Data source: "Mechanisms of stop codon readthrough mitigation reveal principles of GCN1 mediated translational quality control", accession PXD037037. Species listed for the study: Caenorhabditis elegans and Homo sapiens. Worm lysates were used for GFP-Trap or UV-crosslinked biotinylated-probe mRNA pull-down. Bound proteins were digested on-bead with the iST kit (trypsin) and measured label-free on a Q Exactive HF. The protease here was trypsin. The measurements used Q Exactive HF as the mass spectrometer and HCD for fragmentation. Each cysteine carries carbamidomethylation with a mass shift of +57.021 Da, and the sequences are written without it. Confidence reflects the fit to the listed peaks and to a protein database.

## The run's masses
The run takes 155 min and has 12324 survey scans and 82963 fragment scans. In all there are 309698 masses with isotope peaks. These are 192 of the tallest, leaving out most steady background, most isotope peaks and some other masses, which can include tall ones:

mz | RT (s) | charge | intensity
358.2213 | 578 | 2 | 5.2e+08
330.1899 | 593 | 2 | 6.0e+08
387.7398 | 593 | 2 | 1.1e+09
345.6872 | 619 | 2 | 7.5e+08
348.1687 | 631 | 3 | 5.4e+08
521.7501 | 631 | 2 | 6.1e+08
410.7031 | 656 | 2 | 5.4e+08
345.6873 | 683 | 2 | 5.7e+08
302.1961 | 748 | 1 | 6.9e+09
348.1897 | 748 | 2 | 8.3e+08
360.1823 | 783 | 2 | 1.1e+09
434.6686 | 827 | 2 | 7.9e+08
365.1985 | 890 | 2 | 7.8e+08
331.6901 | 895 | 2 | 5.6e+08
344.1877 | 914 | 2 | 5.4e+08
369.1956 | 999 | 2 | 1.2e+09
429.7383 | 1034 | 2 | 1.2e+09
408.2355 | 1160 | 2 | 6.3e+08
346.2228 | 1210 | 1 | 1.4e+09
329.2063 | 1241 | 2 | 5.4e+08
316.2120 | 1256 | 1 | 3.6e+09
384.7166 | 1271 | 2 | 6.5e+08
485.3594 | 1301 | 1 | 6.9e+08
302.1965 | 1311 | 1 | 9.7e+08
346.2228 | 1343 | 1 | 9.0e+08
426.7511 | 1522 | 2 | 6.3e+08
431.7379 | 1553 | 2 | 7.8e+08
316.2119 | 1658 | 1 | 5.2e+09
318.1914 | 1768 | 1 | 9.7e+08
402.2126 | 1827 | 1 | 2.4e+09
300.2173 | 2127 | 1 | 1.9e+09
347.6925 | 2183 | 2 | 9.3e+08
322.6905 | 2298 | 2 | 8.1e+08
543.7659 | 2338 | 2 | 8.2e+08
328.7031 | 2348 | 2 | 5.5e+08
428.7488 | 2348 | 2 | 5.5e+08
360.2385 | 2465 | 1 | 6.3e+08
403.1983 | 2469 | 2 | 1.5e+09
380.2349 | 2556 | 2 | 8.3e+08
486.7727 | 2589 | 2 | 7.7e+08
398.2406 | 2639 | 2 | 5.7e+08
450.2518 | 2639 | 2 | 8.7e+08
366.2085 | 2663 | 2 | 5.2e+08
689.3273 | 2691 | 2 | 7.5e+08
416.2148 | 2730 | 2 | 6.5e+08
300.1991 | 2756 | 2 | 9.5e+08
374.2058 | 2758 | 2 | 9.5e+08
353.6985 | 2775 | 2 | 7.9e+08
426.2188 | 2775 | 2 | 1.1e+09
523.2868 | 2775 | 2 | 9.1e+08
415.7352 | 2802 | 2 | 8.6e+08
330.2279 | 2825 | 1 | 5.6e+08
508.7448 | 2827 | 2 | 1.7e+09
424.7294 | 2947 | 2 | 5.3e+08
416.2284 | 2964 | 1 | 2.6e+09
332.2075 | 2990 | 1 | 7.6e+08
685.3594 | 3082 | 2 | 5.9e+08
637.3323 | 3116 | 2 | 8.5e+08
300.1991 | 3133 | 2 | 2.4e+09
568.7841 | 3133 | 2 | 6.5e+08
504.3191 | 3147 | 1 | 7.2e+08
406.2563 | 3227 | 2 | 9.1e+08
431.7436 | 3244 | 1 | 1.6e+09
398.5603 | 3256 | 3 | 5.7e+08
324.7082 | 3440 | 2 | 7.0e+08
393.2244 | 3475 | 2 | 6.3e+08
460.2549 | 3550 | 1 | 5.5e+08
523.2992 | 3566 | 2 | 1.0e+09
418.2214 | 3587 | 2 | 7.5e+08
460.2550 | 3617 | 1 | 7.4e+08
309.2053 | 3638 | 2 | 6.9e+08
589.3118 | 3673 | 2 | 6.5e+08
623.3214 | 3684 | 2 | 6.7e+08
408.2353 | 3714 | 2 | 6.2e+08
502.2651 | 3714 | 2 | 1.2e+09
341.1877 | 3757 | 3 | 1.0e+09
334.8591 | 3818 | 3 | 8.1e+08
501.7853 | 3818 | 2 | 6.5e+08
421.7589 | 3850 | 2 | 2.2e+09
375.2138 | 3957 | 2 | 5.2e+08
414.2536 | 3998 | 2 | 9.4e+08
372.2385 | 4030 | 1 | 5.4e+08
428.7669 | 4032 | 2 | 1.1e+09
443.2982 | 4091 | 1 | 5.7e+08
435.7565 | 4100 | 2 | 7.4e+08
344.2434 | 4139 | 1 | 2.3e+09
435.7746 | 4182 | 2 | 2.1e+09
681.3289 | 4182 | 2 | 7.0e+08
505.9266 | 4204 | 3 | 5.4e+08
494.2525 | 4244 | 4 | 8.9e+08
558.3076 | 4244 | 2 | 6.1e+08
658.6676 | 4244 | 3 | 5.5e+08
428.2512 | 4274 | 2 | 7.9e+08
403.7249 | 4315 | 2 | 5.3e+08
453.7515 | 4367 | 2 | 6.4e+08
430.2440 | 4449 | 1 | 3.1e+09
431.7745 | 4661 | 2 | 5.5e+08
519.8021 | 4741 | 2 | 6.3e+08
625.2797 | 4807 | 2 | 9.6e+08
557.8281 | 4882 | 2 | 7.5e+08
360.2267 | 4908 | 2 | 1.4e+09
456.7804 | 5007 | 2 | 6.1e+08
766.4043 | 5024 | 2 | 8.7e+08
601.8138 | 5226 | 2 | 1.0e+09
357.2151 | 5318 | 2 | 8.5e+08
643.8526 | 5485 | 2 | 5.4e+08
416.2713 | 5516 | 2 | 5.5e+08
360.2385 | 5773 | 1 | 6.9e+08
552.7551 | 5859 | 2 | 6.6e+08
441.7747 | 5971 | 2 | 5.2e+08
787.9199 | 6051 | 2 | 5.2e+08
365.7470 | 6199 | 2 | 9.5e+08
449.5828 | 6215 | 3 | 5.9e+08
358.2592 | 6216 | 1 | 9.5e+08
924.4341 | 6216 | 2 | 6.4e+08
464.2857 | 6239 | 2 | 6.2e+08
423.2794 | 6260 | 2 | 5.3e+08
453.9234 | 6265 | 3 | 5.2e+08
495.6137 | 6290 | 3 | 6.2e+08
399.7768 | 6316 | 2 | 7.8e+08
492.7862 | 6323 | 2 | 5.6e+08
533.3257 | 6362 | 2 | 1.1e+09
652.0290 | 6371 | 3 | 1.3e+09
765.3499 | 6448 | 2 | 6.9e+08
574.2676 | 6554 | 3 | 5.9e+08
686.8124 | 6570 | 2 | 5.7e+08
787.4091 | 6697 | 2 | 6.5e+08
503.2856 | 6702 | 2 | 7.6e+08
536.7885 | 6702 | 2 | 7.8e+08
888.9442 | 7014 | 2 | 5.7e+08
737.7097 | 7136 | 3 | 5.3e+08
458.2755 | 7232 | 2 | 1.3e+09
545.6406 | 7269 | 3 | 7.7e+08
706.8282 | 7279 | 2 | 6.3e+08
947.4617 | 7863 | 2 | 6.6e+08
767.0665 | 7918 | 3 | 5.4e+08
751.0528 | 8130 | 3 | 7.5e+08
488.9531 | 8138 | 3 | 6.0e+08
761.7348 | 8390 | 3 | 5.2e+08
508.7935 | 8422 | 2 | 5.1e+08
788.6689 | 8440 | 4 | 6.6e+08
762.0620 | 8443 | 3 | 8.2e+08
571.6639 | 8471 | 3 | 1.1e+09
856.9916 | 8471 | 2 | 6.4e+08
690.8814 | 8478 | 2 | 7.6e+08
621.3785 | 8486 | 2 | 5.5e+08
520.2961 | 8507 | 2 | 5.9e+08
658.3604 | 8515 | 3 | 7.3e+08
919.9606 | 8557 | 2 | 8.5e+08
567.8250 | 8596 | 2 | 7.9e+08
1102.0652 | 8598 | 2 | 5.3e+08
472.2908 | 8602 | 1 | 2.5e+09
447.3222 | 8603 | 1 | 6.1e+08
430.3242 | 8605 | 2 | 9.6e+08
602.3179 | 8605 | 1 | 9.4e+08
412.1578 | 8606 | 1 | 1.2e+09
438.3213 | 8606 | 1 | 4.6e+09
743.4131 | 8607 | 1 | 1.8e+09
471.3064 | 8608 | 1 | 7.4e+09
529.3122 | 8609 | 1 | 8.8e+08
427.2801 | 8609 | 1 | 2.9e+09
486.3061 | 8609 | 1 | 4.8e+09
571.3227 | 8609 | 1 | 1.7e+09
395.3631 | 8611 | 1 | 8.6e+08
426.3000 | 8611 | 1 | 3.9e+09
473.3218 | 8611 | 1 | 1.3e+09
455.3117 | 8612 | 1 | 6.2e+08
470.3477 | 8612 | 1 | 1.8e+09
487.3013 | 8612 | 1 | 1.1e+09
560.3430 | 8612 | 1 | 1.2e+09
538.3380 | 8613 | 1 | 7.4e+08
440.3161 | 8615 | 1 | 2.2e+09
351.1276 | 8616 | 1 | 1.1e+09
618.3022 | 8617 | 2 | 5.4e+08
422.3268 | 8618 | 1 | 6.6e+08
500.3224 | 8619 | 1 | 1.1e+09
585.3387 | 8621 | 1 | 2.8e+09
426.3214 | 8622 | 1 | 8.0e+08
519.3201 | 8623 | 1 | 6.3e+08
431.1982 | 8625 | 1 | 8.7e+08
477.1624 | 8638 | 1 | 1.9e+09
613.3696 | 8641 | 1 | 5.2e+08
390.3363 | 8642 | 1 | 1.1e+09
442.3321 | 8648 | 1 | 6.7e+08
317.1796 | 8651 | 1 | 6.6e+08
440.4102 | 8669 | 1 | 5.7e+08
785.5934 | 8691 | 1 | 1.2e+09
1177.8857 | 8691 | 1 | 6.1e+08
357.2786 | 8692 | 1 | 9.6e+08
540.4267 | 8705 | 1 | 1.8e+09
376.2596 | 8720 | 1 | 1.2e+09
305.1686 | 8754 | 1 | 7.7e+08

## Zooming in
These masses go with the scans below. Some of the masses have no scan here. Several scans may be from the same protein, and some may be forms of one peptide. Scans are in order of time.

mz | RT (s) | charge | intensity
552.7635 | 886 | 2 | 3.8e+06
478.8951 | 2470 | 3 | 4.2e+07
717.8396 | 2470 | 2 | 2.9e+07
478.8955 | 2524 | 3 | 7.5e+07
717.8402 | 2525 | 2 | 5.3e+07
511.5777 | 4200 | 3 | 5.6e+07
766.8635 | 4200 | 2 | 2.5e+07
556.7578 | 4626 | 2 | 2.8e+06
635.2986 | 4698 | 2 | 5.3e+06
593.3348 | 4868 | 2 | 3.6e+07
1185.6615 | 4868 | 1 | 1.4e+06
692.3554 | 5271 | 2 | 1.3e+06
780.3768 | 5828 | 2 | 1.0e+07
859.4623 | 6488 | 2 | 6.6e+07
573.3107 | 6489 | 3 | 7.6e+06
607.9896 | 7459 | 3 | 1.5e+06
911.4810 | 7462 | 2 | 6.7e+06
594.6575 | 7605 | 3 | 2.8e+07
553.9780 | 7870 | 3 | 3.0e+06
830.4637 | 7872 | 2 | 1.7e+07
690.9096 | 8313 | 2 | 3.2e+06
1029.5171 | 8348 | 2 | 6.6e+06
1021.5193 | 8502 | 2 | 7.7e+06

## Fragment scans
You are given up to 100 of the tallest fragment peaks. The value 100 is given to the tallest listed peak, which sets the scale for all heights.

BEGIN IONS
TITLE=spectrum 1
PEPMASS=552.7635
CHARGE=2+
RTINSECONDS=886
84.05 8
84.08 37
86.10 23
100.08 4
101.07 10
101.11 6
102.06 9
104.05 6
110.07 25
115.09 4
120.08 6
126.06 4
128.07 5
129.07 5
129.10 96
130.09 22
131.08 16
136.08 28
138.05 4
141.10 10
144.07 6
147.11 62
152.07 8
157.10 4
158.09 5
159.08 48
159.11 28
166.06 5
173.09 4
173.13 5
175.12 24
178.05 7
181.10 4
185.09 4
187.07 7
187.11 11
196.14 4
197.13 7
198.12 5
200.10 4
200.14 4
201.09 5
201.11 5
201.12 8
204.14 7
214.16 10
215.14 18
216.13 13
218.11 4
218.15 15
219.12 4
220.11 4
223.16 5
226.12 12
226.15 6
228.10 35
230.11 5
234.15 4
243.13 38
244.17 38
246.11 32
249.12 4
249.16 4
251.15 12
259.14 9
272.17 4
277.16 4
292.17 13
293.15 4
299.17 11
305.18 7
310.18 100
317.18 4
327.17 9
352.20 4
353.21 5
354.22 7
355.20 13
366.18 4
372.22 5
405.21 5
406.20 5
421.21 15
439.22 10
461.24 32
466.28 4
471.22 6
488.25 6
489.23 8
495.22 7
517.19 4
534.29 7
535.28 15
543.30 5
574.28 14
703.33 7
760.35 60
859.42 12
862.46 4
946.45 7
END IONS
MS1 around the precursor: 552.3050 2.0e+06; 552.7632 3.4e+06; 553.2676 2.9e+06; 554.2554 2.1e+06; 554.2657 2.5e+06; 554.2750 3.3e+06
Top hit: TGSVGESDQPK - near certain
Protein: Ammonium transporter (amt-4, Q17663)
Peak identities:
E-H2O immonium	84.05
K-NH3 immonium	84.08
Q immonium	101.07
K immonium	101.11
E immonium	102.06
y1-H2O	129.10
y1-NH3	130.09
a2	131.08
y1	147.11
b2	159.08
a3	218.11
y2-H2O	226.15
b3-H2O	228.10
y2	244.17
b3	246.11
b4-H2O	327.17
y3-H2O	354.22
y3-NH3	355.20
y3	372.22
y8-H2O++	421.21
y5	574.28
y6	703.33
y7	760.35
y8	859.42
y9	946.45

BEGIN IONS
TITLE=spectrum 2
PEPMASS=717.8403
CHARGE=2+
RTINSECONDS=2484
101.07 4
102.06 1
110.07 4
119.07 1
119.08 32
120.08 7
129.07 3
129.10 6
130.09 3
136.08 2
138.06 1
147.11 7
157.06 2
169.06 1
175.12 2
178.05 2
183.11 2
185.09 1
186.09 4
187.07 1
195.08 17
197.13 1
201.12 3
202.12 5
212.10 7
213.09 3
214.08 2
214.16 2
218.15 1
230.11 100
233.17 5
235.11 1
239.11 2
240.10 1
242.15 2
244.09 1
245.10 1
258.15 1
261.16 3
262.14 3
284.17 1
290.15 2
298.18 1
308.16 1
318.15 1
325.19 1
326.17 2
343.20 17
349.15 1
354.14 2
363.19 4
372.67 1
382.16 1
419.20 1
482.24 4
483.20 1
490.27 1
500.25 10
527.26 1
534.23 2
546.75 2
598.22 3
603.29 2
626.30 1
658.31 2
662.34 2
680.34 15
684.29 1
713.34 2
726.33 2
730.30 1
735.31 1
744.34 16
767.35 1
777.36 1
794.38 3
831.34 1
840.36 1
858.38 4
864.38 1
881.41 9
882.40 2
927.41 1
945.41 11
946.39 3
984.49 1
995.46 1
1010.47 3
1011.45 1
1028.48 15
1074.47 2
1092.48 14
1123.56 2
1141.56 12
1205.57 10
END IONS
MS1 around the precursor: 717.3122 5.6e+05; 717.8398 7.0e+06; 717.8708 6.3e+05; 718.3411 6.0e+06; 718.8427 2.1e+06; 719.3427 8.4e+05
Top hit: TQIFSNPM(+15.99)HTDK - near certain
Protein: CUB_2 domain-containing protein (irg-8, H2L0Q1)
Peak identities:
Q immonium	101.07
H immonium	110.07
F immonium	120.08
y1-H2O	129.10
y1-NH3	130.09
y1	147.11
a2	202.12
b2-H2O	212.10
b2-NH3	213.09
int(QI-CO)	214.16
b2	230.11
int(IF-CO)	233.17
int(FS)	235.11
int(HT)	239.11
int(QI)	242.15
int(PM(+15.99))	245.10
int(IF)	261.16
y2	262.14
b3-H2O	325.19
b3-NH3	326.17
b3	343.20
int(FSN)	349.15
int(HTD)	354.14
y3	363.19
y6++	372.67
int(PM(+15.99)H)	382.16
y4-H2O	482.24
int(PM(+15.99)HT)	483.20
b4	490.27
y4	500.25
y9++	546.75
y10++	603.29
y11-H2O++	658.31
y6-CH4SO	680.34
y6-H2O	726.33
y6	744.34
y7-CH4SO	794.38
y7-H2O	840.36
y7	858.38
y8-CH4SO	881.41
y8-H2O	927.41
y8	945.41
y9-CH4SO	1028.48
y9-H2O	1074.47
y9	1092.48
y10-CH4SO	1141.56
y10	1205.57

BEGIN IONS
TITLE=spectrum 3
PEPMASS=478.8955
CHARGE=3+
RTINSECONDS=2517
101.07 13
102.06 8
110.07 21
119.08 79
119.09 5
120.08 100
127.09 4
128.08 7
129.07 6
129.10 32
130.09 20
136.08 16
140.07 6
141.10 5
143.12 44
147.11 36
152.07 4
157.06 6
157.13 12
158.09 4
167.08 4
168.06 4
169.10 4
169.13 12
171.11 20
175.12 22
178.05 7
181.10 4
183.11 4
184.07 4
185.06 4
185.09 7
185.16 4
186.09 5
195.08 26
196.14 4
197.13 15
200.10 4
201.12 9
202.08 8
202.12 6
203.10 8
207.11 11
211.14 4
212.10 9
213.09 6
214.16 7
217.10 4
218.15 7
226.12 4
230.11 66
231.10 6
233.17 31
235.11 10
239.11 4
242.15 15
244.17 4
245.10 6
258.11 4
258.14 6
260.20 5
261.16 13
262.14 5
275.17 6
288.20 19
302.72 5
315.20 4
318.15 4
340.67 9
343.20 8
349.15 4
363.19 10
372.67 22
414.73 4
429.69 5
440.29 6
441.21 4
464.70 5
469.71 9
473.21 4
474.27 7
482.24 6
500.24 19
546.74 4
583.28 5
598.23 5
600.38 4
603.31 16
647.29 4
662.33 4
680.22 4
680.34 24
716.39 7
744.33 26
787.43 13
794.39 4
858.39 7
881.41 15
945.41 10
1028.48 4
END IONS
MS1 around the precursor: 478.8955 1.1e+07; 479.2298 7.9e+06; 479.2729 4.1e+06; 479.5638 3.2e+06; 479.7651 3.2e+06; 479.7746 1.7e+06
Same neutral mass as scan 2, at another charge. Shared peaks include that scan's y2, y3, y4, y6, y6++, y7, y8 and y9++.
Top hit: TQIFSNPM(+15.99)HTDK - near certain
Protein: CUB_2 domain-containing protein (irg-8, H2L0Q1)
Peak identities:
Q immonium	101.07
H immonium	110.07
F immonium	120.08
y1-H2O	129.10
y1-NH3	130.09
y1	147.11
a2	202.12
b2-H2O	212.10
b2-NH3	213.09
b2	230.11
y2	262.14
a3	315.20
y6-CH4SO++	340.67
b3	343.20
int(FSN)	349.15
y3	363.19
y6++	372.67
y7++	429.69
y8-CH4SO++	441.21
y8-NH3++	464.70
y8++	473.21
y4-H2O	482.24
y4	500.24
y9++	546.74
y5-CH4SO	583.28
int(PM(+15.99)HTD)	598.23
y5	647.29
y6-CH4SO	680.34
y6	744.33
y7	858.39
y8-CH4SO	881.41
y8	945.41
y9-CH4SO	1028.48

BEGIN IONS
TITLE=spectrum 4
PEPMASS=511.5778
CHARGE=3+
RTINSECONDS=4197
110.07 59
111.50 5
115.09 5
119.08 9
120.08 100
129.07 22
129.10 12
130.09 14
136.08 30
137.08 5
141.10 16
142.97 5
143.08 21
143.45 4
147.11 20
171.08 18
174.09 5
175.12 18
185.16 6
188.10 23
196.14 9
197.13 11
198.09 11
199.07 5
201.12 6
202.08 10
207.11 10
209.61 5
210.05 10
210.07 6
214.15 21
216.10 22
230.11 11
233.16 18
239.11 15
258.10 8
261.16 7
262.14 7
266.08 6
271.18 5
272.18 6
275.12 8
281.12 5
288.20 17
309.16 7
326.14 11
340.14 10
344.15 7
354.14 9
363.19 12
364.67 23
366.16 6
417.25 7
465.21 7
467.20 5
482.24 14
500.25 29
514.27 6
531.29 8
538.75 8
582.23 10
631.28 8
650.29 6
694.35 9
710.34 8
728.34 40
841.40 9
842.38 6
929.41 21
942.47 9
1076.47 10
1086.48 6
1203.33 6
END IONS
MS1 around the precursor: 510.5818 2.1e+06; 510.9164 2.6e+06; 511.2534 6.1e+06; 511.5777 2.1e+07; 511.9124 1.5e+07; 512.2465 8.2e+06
Relative to scan 2, this peptide measures about 98.05 Da heavier. Recurring here: scan 2's y1, y2, y3 and y4. Shifted by that mass: that scan's y6 to 842.38 (y7 here).
Top hit: NTQIFSNPMHTDK - near certain
Protein: CUB_2 domain-containing protein (irg-8, H2L0Q1)
Peak identities:
H immonium	110.07
F immonium	120.08
y1-H2O	129.10
y1-NH3	130.09
y1	147.11
a2	188.10
b2-H2O	198.09
b2-NH3	199.07
int(SN)	202.08
b2	216.10
int(TQ)	230.11
int(IF-CO)	233.16
int(HT)	239.11
int(IF)	261.16
y2	262.14
b3-H2O	326.14
b3	344.15
int(HTD)	354.14
y3	363.19
y6++	364.67
y8++	465.21
int(PMHT)	467.20
y4-H2O	482.24
y4	500.25
y9++	538.75
int(PMHTD)	582.23
y5	631.28
y6	728.34
y7	842.38
y8	929.41
y9	1076.47

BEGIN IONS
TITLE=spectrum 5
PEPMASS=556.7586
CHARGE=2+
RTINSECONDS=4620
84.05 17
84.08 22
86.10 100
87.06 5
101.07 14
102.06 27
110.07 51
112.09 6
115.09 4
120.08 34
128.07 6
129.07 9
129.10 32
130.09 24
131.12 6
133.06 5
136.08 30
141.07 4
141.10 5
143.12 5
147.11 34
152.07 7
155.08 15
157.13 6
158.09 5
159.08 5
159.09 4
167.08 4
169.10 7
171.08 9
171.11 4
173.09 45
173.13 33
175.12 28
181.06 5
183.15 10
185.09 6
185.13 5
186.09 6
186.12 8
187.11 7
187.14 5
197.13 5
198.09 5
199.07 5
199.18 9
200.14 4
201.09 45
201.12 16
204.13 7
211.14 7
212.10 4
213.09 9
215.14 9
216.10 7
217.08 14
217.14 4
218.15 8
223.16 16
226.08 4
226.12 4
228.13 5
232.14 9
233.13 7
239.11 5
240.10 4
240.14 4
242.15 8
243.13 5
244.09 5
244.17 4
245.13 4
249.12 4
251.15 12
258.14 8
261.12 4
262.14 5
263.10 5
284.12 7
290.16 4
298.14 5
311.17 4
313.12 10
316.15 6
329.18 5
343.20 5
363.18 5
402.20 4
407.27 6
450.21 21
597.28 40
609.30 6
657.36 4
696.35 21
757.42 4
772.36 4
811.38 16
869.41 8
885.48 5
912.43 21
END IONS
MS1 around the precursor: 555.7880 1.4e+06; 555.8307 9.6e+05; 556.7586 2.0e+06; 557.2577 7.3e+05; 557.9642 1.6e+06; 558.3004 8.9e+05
Top hit: AETDVFSGMR - near certain
Protein: WaRThog (Hedgehog-like family) (wrt-10, Q09635)
Peak identities:
E-H2O immonium	84.05
E immonium	102.06
R-NH3 immonium	112.09
F immonium	120.08
y1-NH3	158.09
a2	173.09
y1	175.12
b2	201.09
b3-H2O	284.12
int(TDV-H2O)	298.14
int(TDV)	316.15
y3	363.18
y4	450.21
y5	597.28
y6	696.35
y7	811.38
y8	912.43

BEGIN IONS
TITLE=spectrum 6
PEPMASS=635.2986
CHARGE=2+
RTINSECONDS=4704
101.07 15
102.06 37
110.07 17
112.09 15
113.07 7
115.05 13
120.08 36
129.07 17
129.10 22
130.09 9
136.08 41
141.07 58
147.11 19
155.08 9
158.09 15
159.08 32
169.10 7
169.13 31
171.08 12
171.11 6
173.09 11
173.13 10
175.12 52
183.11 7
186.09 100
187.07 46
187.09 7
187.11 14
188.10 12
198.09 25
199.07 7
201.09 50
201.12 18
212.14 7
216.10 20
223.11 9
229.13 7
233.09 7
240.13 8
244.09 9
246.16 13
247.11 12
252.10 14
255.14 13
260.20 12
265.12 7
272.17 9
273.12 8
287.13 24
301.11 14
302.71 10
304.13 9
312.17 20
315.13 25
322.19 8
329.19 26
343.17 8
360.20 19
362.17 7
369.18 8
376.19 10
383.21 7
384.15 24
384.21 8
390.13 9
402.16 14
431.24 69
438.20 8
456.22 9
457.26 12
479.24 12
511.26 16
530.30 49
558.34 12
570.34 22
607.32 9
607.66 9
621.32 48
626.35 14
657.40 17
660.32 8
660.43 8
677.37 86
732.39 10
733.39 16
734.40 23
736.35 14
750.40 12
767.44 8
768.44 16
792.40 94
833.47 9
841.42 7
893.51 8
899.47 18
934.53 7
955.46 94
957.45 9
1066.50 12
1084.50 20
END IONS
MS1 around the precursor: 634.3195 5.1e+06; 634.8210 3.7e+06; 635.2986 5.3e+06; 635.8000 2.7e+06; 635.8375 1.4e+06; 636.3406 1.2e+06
Top hit: GGAEYDFVANAR - near certain
Protein: WaRThog (Hedgehog-like family) (wrt-10, Q09635)
Peak identities:
E immonium	102.06
R-NH3 immonium	112.09
b2	115.05
F immonium	120.08
Y immonium	136.08
a3	158.09
y1	175.12
b3	186.09
y2-NH3	229.13
y2	246.16
a4	287.13
b4	315.13
y3-NH3	343.17
y3	360.20
int(DFV)	362.17
y4	431.24
y5	530.30
y6	677.37
y7	792.40
y8	955.46
y9-H2O	1066.50
y9	1084.50

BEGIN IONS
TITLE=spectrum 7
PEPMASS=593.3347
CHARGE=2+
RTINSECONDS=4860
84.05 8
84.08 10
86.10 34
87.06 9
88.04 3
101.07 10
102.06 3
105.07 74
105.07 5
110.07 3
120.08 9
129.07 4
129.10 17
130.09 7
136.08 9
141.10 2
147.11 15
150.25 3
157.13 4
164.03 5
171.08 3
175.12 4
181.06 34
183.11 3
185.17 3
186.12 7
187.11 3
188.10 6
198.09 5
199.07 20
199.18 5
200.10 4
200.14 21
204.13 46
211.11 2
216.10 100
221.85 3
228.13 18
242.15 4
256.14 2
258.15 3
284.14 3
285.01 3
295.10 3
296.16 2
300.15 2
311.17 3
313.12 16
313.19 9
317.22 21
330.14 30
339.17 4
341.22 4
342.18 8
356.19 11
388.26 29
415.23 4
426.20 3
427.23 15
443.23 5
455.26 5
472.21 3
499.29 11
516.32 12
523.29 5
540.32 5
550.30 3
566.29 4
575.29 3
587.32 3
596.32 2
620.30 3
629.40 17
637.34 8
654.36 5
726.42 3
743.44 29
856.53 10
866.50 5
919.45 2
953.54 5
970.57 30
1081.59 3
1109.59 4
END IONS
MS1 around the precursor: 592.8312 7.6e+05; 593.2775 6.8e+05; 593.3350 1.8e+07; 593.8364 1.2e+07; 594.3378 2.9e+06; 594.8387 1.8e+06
Top hit: SQNINLQALGK - near certain
Protein: CUB_2 domain-containing protein (irg-8, H2L0Q1)
Peak identities:
Q-NH3 immonium	84.05
K-NH3 immonium	84.08
L/I immonium	86.10
N immonium	87.06
Q immonium	101.07
y1-H2O	129.10
y1-NH3	130.09
y1	147.11
y2-H2O	186.12
y2-NH3	187.11
a2	188.10
b2-H2O	198.09
b2-NH3	199.07
int(QA)	200.10
int(NI-CO)	200.14
y2	204.13
b2	216.10
int(NI)	228.13
int(LQ)	242.15
b3-NH3	313.12
int(LQA)	313.19
y3	317.22
b3	330.14
int(INL)	341.22
int(NIN)	342.18
y4	388.26
b4-NH3	426.20
int(NLQA)	427.23
b4	443.23
int(NINL)	455.26
y5-NH3	499.29
y5	516.32
y6	629.40
y7-NH3	726.42
y7	743.44
y8	856.53
y9-NH3	953.54
y9	970.57

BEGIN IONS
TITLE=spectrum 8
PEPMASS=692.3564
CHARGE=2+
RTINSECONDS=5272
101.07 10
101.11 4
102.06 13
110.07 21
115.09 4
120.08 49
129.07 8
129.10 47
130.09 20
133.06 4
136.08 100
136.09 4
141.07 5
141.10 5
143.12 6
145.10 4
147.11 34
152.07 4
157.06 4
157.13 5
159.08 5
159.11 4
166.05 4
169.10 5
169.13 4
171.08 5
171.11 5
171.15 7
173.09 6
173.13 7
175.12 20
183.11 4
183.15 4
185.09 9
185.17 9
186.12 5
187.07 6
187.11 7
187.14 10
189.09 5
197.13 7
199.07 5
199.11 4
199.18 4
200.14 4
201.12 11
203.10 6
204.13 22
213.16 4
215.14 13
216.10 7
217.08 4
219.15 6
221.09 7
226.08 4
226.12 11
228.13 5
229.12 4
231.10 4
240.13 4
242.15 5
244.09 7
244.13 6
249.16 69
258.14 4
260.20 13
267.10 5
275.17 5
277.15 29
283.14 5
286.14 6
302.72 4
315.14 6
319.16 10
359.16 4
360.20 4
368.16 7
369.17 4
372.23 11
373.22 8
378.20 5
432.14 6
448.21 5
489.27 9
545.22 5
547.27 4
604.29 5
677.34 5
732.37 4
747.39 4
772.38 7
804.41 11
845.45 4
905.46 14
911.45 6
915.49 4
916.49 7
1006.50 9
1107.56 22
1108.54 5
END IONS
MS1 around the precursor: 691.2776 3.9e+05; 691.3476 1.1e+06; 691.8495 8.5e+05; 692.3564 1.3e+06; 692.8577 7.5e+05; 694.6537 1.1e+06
Top hit: YLTTTLSDNDLK - near certain
Protein: CUB_2 domain-containing protein (irg-8, H2L0Q1)
Peak identities:
K immonium	101.11
y1-H2O	129.10
y1-NH3	130.09
Y immonium	136.08
y1	147.11
a2	249.16
y2	260.20
b2	277.15
b3-H2O	360.20
b3	378.20
int(SDND)	432.14
y4	489.27
y5	604.29
y7	804.41
y8	905.46
y9	1006.50
y10	1107.56

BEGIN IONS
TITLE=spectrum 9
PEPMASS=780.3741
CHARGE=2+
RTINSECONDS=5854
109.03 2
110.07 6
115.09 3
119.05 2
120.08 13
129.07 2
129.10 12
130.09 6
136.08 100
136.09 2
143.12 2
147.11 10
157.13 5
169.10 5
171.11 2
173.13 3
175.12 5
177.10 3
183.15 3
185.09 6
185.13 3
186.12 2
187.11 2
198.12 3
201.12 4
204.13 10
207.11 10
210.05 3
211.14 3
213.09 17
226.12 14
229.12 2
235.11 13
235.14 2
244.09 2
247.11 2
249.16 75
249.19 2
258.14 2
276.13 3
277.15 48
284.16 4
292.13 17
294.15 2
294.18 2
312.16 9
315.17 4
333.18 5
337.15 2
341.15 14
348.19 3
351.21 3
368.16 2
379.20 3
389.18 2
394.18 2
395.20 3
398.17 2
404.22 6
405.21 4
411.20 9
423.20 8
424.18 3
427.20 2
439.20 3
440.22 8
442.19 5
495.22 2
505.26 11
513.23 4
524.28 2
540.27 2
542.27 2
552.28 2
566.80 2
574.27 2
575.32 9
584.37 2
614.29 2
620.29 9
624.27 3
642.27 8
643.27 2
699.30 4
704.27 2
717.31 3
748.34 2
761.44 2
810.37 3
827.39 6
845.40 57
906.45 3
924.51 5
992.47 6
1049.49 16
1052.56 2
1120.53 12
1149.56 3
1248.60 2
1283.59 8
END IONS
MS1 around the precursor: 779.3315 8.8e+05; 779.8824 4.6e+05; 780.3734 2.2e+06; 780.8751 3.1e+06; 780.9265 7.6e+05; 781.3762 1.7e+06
Top hit: YLYAGFPQDTAEGK - near certain
Protein: CUB_2 domain-containing protein (irg-8, H2L0Q1)
Peak identities:
F immonium	120.08
int(AG)	129.07
y1-H2O	129.10
y1-NH3	130.09
Y immonium	136.08
y1	147.11
y2-H2O	186.12
y2-NH3	187.11
int(PQ-CO)	198.12
y2	204.13
int(YA-CO)	207.11
int(PQ)	226.12
int(YA)	235.11
int(QD)	244.09
a2	249.16
int(AGF)	276.13
b2	277.15
int(YAG)	292.13
y3-H2O	315.17
y3	333.18
int(PQD)	341.15
int(LYA)	348.19
y4	404.22
int(LYAG)	405.21
y8++	423.20
int(YAGF)	439.20
b3	440.22
int(PQDT)	442.19
y5	505.26
y6	620.29
int(PQDTAE)	642.27
y7	748.34
y8-H2O	827.39
y8	845.40
y9	992.47
y10	1049.49
y11	1120.53
y12	1283.59

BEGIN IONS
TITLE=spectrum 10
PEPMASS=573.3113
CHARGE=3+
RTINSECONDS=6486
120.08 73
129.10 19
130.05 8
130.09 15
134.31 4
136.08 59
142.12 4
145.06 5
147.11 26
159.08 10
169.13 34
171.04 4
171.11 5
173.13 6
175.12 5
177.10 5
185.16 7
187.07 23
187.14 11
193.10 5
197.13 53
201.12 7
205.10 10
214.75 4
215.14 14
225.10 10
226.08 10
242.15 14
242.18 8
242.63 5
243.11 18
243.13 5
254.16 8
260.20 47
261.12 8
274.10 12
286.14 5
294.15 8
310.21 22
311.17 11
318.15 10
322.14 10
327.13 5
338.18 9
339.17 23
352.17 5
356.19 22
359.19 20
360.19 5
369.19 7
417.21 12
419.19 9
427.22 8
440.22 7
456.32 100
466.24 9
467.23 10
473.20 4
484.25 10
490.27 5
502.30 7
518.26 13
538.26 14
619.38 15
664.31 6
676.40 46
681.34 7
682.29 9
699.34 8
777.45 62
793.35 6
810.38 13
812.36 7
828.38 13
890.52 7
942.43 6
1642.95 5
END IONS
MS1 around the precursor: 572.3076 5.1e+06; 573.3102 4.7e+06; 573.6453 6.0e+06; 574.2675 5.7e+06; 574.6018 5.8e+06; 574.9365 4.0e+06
Top hit: QNLQASGEITGYPVLK - near certain
Protein: CUB_2 domain-containing protein (irg-8, H2L0Q1)
Peak identities:
y1-H2O	129.10
y1-NH3	130.09
Y immonium	136.08
int(SG)	145.06
y1	147.11
int(AS)	159.08
int(PV-CO)	169.13
int(GE)	187.07
int(IT-CO)	187.14
int(PV)	197.13
int(IT)	215.14
b2-H2O	225.10
b2-NH3	226.08
int(LQ)	242.15
y2-H2O	242.18
b2	243.11
int(EI)	243.13
y2	260.20
int(YP)	261.12
int(SGE)	274.10
int(PVL)	310.21
int(GYP)	318.15
int(TGY)	322.14
b3-H2O	338.18
b3-NH3	339.17
b3	356.19
int(YPV)	360.19
int(GYPV)	417.21
int(TGYP)	419.19
y4	456.32
b4-H2O	466.24
b4-NH3	467.23
b4	484.25
b5-NH3	538.26
y5	619.38
y6	676.40
b7	699.34
y7	777.45
b8-H2O	810.38
b8	828.38

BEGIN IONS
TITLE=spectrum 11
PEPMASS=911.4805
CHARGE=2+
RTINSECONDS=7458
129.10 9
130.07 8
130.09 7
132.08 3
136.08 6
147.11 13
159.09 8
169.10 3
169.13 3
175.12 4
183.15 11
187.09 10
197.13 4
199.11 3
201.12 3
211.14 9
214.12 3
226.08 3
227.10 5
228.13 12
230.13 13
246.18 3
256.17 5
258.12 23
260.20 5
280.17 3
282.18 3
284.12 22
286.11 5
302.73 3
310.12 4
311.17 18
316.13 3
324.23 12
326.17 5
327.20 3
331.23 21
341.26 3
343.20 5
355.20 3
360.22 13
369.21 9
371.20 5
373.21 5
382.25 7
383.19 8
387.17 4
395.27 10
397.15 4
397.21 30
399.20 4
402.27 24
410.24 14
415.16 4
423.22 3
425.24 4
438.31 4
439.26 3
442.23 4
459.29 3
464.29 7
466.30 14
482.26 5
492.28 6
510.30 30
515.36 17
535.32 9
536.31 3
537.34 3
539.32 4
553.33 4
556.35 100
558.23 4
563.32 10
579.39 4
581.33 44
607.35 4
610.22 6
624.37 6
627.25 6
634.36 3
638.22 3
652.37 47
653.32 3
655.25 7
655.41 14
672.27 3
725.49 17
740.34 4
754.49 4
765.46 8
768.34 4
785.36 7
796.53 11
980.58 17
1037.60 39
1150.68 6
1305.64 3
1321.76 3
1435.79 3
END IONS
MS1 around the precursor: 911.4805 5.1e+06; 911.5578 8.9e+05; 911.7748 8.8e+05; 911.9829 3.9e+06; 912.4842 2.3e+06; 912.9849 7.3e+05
Top hit: AWENGNIGPEVVPVNVK - near certain
Protein: Acetyl-CoA acetyltransferase homolog, mitochondrial (kat-1, Q22100)
Peak identities:
y1-H2O	129.10
y1-NH3	130.09
y1	147.11
W immonium	159.09
int(VP-CO)	169.13
int(VP)	197.13
int(PE-CO)	199.11
int(VN)	214.12
int(PE)	227.10
int(NI)	228.13
a2	230.13
y2	246.18
b2	258.12
int(GPE)	284.12
int(NGN)	286.11
int(PVN)	311.17
int(WE)	316.13
int(PEV)	326.17
y3-NH3	343.20
y3	360.22
int(GPEV)	383.19
b3	387.17
int(VVPV)	395.27
int(IGPE)	397.21
int(NGNI)	399.20
int(VPVN)	410.24
int(ENGN)	415.16
int(PEVV)	425.24
y4	459.29
y10-H2O++	510.30
y5-NH3	539.32
y5	556.35
b5	558.23
y13-H2O++	652.37
b6-NH3	655.25
y6	655.41
b6	672.27
y7	754.49
b7-NH3	768.34
b7	785.36
y9	980.58
y10	1037.60
y11	1150.68
y13	1321.76
y14	1435.79

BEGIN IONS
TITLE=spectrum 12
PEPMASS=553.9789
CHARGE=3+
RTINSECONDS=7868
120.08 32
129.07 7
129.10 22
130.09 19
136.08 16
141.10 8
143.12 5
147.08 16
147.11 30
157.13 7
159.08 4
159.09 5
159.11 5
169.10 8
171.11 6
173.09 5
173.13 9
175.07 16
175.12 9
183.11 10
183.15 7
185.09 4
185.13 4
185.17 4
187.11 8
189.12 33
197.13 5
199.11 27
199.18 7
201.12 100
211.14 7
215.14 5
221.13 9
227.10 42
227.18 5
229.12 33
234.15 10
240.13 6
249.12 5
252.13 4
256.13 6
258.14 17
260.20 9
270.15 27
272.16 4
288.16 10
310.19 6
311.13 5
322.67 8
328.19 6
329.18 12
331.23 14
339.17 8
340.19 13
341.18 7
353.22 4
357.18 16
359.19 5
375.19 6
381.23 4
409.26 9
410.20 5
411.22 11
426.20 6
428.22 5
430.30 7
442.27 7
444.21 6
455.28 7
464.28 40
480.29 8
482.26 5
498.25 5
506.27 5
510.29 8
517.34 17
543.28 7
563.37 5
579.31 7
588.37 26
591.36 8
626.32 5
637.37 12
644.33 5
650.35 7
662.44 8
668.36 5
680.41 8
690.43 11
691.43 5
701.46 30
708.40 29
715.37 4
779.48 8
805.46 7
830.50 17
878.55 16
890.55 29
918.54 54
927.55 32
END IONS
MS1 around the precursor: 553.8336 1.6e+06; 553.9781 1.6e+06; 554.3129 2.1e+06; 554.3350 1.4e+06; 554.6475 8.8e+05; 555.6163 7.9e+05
Top hit: SSLSSVTAPELASVAIK - near certain
Protein: Acetyl-CoA acetyltransferase homolog, mitochondrial (kat-1, Q22100)
Peak identities:
y1-H2O	129.10
y1-NH3	130.09
a2	147.08
y1	147.11
b2	175.07
int(ASV-H2O)	240.13
int(ASV)	258.14
y2	260.20
b3-H2O	270.15
int(VTA)	272.16
b3	288.16
int(ASVA)	329.18
y3	331.23
int(PEL)	340.19
b4-H2O	357.18
int(SVTA)	359.19
b4	375.19
int(APEL)	411.22
y4	430.30
b5-H2O	444.21
y9-H2O++	455.28
y9++	464.28
int(PELAS)	498.25
y5	517.34
b6-H2O	543.28
y6	588.37
b7-H2O	644.33
y7	701.46
b8-H2O	715.37
y8	830.50
y9	927.55

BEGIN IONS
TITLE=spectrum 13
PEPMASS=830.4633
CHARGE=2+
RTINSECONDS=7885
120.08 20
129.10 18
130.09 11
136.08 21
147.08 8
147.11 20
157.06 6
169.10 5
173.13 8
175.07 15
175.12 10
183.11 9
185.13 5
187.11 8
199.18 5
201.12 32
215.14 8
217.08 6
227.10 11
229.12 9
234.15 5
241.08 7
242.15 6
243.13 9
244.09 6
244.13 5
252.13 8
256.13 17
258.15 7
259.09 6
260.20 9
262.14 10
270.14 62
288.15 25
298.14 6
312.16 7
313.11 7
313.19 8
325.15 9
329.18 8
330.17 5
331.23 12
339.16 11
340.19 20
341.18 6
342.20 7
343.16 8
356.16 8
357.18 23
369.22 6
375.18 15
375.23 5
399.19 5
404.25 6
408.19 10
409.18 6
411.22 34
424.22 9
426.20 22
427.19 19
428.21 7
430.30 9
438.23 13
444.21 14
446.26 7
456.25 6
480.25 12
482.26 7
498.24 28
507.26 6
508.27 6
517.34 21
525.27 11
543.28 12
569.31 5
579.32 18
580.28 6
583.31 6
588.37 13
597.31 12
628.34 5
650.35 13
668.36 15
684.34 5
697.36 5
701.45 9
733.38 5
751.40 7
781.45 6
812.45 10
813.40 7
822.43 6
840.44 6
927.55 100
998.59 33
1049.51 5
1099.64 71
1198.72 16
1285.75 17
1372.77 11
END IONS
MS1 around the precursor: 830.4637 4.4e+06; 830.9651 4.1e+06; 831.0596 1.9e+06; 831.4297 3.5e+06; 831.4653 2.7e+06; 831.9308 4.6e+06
Same neutral mass as scan 12, at another charge and at about the same time. The peaks in common include scan 12's y1, y2, y3, y4, y5, y6, y7 and y9.
Top hit: SSLSSVTAPELASVAIK - near certain
Protein: Acetyl-CoA acetyltransferase homolog, mitochondrial (kat-1, Q22100)
Peak identities:
y1-H2O	129.10
y1-NH3	130.09
a2	147.08
y1	147.11
b2-H2O	157.06
int(AP)	169.10
int(SL-CO)	173.13
b2	175.07
int(SL-H2O)	183.11
int(LA)	185.13
int(SV)	187.11
int(SL)	201.12
int(EL-CO)	215.14
int(PE)	227.10
int(EL)	243.13
int(ASV)	258.15
y2	260.20
b3-H2O	270.14
b3	288.15
int(APE)	298.14
int(ASVA)	329.18
y3	331.23
int(PEL)	340.19
b4-H2O	357.18
int(VTAP)	369.22
b4	375.18
int(APEL)	411.22
y4	430.30
b5-H2O	444.21
y5	517.34
b6-H2O	543.28
y6	588.37
y7	701.45
b8	733.38
y9	927.55
y10	998.59
y11	1099.64
y12	1198.72
y13	1285.75
y14	1372.77

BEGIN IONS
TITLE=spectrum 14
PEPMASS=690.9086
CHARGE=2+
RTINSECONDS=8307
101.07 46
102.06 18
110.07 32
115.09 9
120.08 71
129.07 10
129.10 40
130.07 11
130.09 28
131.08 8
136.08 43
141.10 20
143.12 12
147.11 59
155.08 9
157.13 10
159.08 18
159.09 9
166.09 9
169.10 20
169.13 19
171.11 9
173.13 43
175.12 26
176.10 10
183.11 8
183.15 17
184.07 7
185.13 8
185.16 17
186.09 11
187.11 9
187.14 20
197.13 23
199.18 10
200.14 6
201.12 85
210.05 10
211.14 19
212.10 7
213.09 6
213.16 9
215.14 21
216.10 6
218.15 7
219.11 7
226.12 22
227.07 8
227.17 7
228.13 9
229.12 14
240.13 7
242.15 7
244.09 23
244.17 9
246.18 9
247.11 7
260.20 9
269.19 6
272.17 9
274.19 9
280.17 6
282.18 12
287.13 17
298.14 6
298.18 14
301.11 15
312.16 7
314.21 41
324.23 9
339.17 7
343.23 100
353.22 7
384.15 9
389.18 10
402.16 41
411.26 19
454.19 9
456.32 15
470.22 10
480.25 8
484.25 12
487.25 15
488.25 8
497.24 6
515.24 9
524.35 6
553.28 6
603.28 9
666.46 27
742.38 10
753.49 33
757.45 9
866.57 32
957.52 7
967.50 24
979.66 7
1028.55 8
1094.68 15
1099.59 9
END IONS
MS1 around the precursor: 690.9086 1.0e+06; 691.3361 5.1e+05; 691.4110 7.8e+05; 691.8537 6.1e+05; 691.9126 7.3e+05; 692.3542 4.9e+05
Top hit: TGQDIISPLLPVK - near certain
Protein: Sec1 family domain-containing protein 1 (sly-1, Q20364)
Peak identities:
Q immonium	101.07
y1-H2O	129.10
y1-NH3	130.09
a2	131.08
y1	147.11
b2	159.08
y2	246.18
int(ISP-H2O)	280.17
b3	287.13
int(ISP)	298.18
int(GQD)	301.11
int(IIS)	314.21
int(PLL)	324.23
y3	343.23
b4-H2O	384.15
b4	402.16
int(IISP)	411.26
y4	456.32
a5	487.25
b5-H2O	497.24
b5	515.24
y6	666.46
y7	753.49
y8	866.57
y9	979.66
y10	1094.68

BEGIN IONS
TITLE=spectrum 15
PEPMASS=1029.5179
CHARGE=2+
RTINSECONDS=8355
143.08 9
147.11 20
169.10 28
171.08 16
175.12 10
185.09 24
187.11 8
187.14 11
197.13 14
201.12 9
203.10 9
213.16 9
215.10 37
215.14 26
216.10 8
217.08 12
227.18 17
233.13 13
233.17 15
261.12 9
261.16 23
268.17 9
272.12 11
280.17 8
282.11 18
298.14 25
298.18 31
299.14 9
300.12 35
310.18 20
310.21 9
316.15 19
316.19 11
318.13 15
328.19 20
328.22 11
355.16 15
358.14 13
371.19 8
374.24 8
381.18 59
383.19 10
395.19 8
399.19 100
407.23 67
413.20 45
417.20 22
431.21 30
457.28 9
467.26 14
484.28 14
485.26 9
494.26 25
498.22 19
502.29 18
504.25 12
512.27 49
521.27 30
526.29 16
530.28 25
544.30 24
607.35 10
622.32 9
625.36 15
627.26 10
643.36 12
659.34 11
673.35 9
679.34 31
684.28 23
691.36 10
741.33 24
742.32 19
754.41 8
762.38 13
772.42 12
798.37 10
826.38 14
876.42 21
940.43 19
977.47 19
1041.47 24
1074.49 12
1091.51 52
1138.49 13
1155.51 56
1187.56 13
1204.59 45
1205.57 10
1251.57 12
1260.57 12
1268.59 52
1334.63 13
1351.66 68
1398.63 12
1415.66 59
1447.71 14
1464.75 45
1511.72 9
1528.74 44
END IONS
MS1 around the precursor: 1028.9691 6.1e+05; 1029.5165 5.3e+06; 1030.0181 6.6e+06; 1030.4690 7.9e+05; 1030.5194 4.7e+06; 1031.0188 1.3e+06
Top hit: VDTTILFLNTNM(+15.99)GTNPYK - near certain
Protein: CUB_2 domain-containing protein (irg-8, H2L0Q1)
Peak identities:
y1	147.11
a2	187.11
b2	215.10
b3-H2O	298.14
int(TTI-H2O)	298.18
int(DTT-H2O)	300.12
y2	310.18
int(TIL-H2O)	310.21
b3	316.15
int(TTI)	316.19
int(DTT)	318.13
int(TIL)	328.22
int(ILF)	374.24
b4-H2O	399.19
y3	407.23
b4	417.20
int(DTTI)	431.21
a5	502.29
y4-NH3	504.25
b5-H2O	512.27
y4	521.27
b5	530.28
y5	622.32
b6-H2O	625.36
b6	643.36
y6	679.34
y7-CH4SO	762.38
b7-H2O	772.42
y7	826.38
y8-CH4SO	876.42
y8	940.43
y9-CH4SO	977.47
y9	1041.47
y10-CH4SO	1091.51
y10-NH3	1138.49
y10	1155.51
y11-CH4SO	1204.59
y11-NH3	1251.57
y11	1268.59
y12-CH4SO	1351.66
y12-NH3	1398.63
y12	1415.66
y13-CH4SO	1464.75
y13-NH3	1511.72
y13	1528.74

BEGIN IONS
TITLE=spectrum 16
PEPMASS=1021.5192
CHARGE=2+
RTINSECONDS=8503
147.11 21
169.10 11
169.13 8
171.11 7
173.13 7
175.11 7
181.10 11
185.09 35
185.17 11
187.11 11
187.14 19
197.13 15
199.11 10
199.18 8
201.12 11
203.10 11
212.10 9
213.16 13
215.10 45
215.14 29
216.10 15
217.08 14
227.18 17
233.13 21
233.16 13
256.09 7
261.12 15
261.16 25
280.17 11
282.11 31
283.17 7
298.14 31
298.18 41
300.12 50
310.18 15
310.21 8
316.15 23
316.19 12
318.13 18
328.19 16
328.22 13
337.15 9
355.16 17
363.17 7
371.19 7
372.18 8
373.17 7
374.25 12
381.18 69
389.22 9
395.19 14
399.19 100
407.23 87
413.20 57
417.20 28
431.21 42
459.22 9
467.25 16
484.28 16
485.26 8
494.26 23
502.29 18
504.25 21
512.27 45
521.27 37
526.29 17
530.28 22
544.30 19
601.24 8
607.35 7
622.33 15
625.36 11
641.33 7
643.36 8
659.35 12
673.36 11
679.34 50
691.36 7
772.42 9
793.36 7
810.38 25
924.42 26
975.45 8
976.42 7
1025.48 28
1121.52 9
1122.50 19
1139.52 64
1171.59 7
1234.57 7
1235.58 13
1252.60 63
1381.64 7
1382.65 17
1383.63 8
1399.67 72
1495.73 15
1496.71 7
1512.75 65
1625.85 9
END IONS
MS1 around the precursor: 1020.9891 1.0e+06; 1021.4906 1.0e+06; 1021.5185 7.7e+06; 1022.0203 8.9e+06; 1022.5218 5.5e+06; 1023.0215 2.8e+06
Against scan 15, this peptide measures about 16.00 Da lighter. Shared peaks include that scan's b5, b6, y1, y2, y3, y4, y5 and y6. Shifted by that mass: that scan's y7 to 810.38, y8 to 924.42, y9 to 1025.48, y10 to 1139.52, y11 to 1252.60.
Top hit: VDTTILFLNTNMGTNPYK - near certain
Protein: CUB_2 domain-containing protein (irg-8, H2L0Q1)
Peak identities:
y1	147.11
int(TT-CO)	175.11
int(TT-H2O)	185.09
a2	187.11
int(TI-CO)	187.14
int(TI-H2O)	197.13
int(IL-CO)	199.18
int(TT)	203.10
int(NP)	212.10
b2	215.10
int(TI)	215.14
int(NT)	216.10
int(DT)	217.08
int(IL)	227.18
int(PY-CO)	233.13
int(LF-CO)	233.16
int(PY)	261.12
int(LF)	261.16
b3-H2O	298.14
int(TTI-H2O)	298.18
int(DTT-H2O)	300.12
y2	310.18
int(TIL-H2O)	310.21
b3	316.15
int(TTI)	316.19
int(DTT)	318.13
int(TIL)	328.22
int(ILF)	374.25
y3-H2O	389.22
b4-H2O	399.19
y3	407.23
b4	417.20
int(DTTI)	431.21
a5	502.29
y4-NH3	504.25
b5-H2O	512.27
y4	521.27
b5	530.28
y5	622.33
b6-H2O	625.36
b6	643.36
y6	679.34
b7-H2O	772.42
y7-NH3	793.36
y7	810.38
y8	924.42
y9	1025.48
y10-H2O	1121.52
y10-NH3	1122.50
y10	1139.52
y11-NH3	1235.58
y11	1252.60
y12-NH3	1382.65
y12	1399.67
y13-NH3	1495.73
y13	1512.75
y14	1625.85

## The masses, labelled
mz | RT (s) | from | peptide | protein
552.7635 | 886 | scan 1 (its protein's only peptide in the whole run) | TGSVGESDQPK | amt-4 (rests on one peptide)
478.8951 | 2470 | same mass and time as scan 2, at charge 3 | TQIFSNPM(+15.99)HTDK | irg-8
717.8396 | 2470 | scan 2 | TQIFSNPM(+15.99)HTDK | irg-8
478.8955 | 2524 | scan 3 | TQIFSNPM(+15.99)HTDK | irg-8
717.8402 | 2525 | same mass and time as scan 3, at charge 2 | TQIFSNPM(+15.99)HTDK | irg-8
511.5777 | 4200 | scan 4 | NTQIFSNPMHTDK | irg-8
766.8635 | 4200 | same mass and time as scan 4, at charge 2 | NTQIFSNPMHTDK | irg-8
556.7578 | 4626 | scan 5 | AETDVFSGMR | wrt-10
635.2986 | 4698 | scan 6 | GGAEYDFVANAR | wrt-10
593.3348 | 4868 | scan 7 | SQNINLQALGK | irg-8
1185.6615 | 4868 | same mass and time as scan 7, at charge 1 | SQNINLQALGK | irg-8
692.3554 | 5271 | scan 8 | YLTTTLSDNDLK | irg-8
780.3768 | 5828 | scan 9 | YLYAGFPQDTAEGK | irg-8
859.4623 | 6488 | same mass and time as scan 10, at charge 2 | QNLQASGEITGYPVLK | irg-8
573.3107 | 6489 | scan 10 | QNLQASGEITGYPVLK | irg-8
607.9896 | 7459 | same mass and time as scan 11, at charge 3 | AWENGNIGPEVVPVNVK | kat-1
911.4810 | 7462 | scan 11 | AWENGNIGPEVVPVNVK | kat-1
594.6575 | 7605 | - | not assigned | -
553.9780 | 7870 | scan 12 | SSLSSVTAPELASVAIK | kat-1
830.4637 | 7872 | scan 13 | SSLSSVTAPELASVAIK | kat-1
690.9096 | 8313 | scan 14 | TGQDIISPLLPVK | sly-1
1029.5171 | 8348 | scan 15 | VDTTILFLNTNM(+15.99)GTNPYK | irg-8
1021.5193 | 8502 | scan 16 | VDTTILFLNTNMGTNPYK | irg-8

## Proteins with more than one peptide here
- Scans 2, 3, 4, 7, 8, 9, 10, 15 and 16: 7 peptides of CUB_2 domain-containing protein (irg-8, H2L0Q1). These scans cover residues 79-94, 97-108, 135-163 and 179-205 of its 386 residues.
- Scans 5 and 6: 2 peptides of WaRThog (Hedgehog-like family) (wrt-10, Q09635). These scans cover residues 70-79 and 128-139 of its 258 residues.
- Scans 11, 12 and 13: 2 peptides of Acetyl-CoA acetyltransferase homolog, mitochondrial (kat-1, Q22100). These scans cover residues 39-55 and 207-223 of its 407 residues.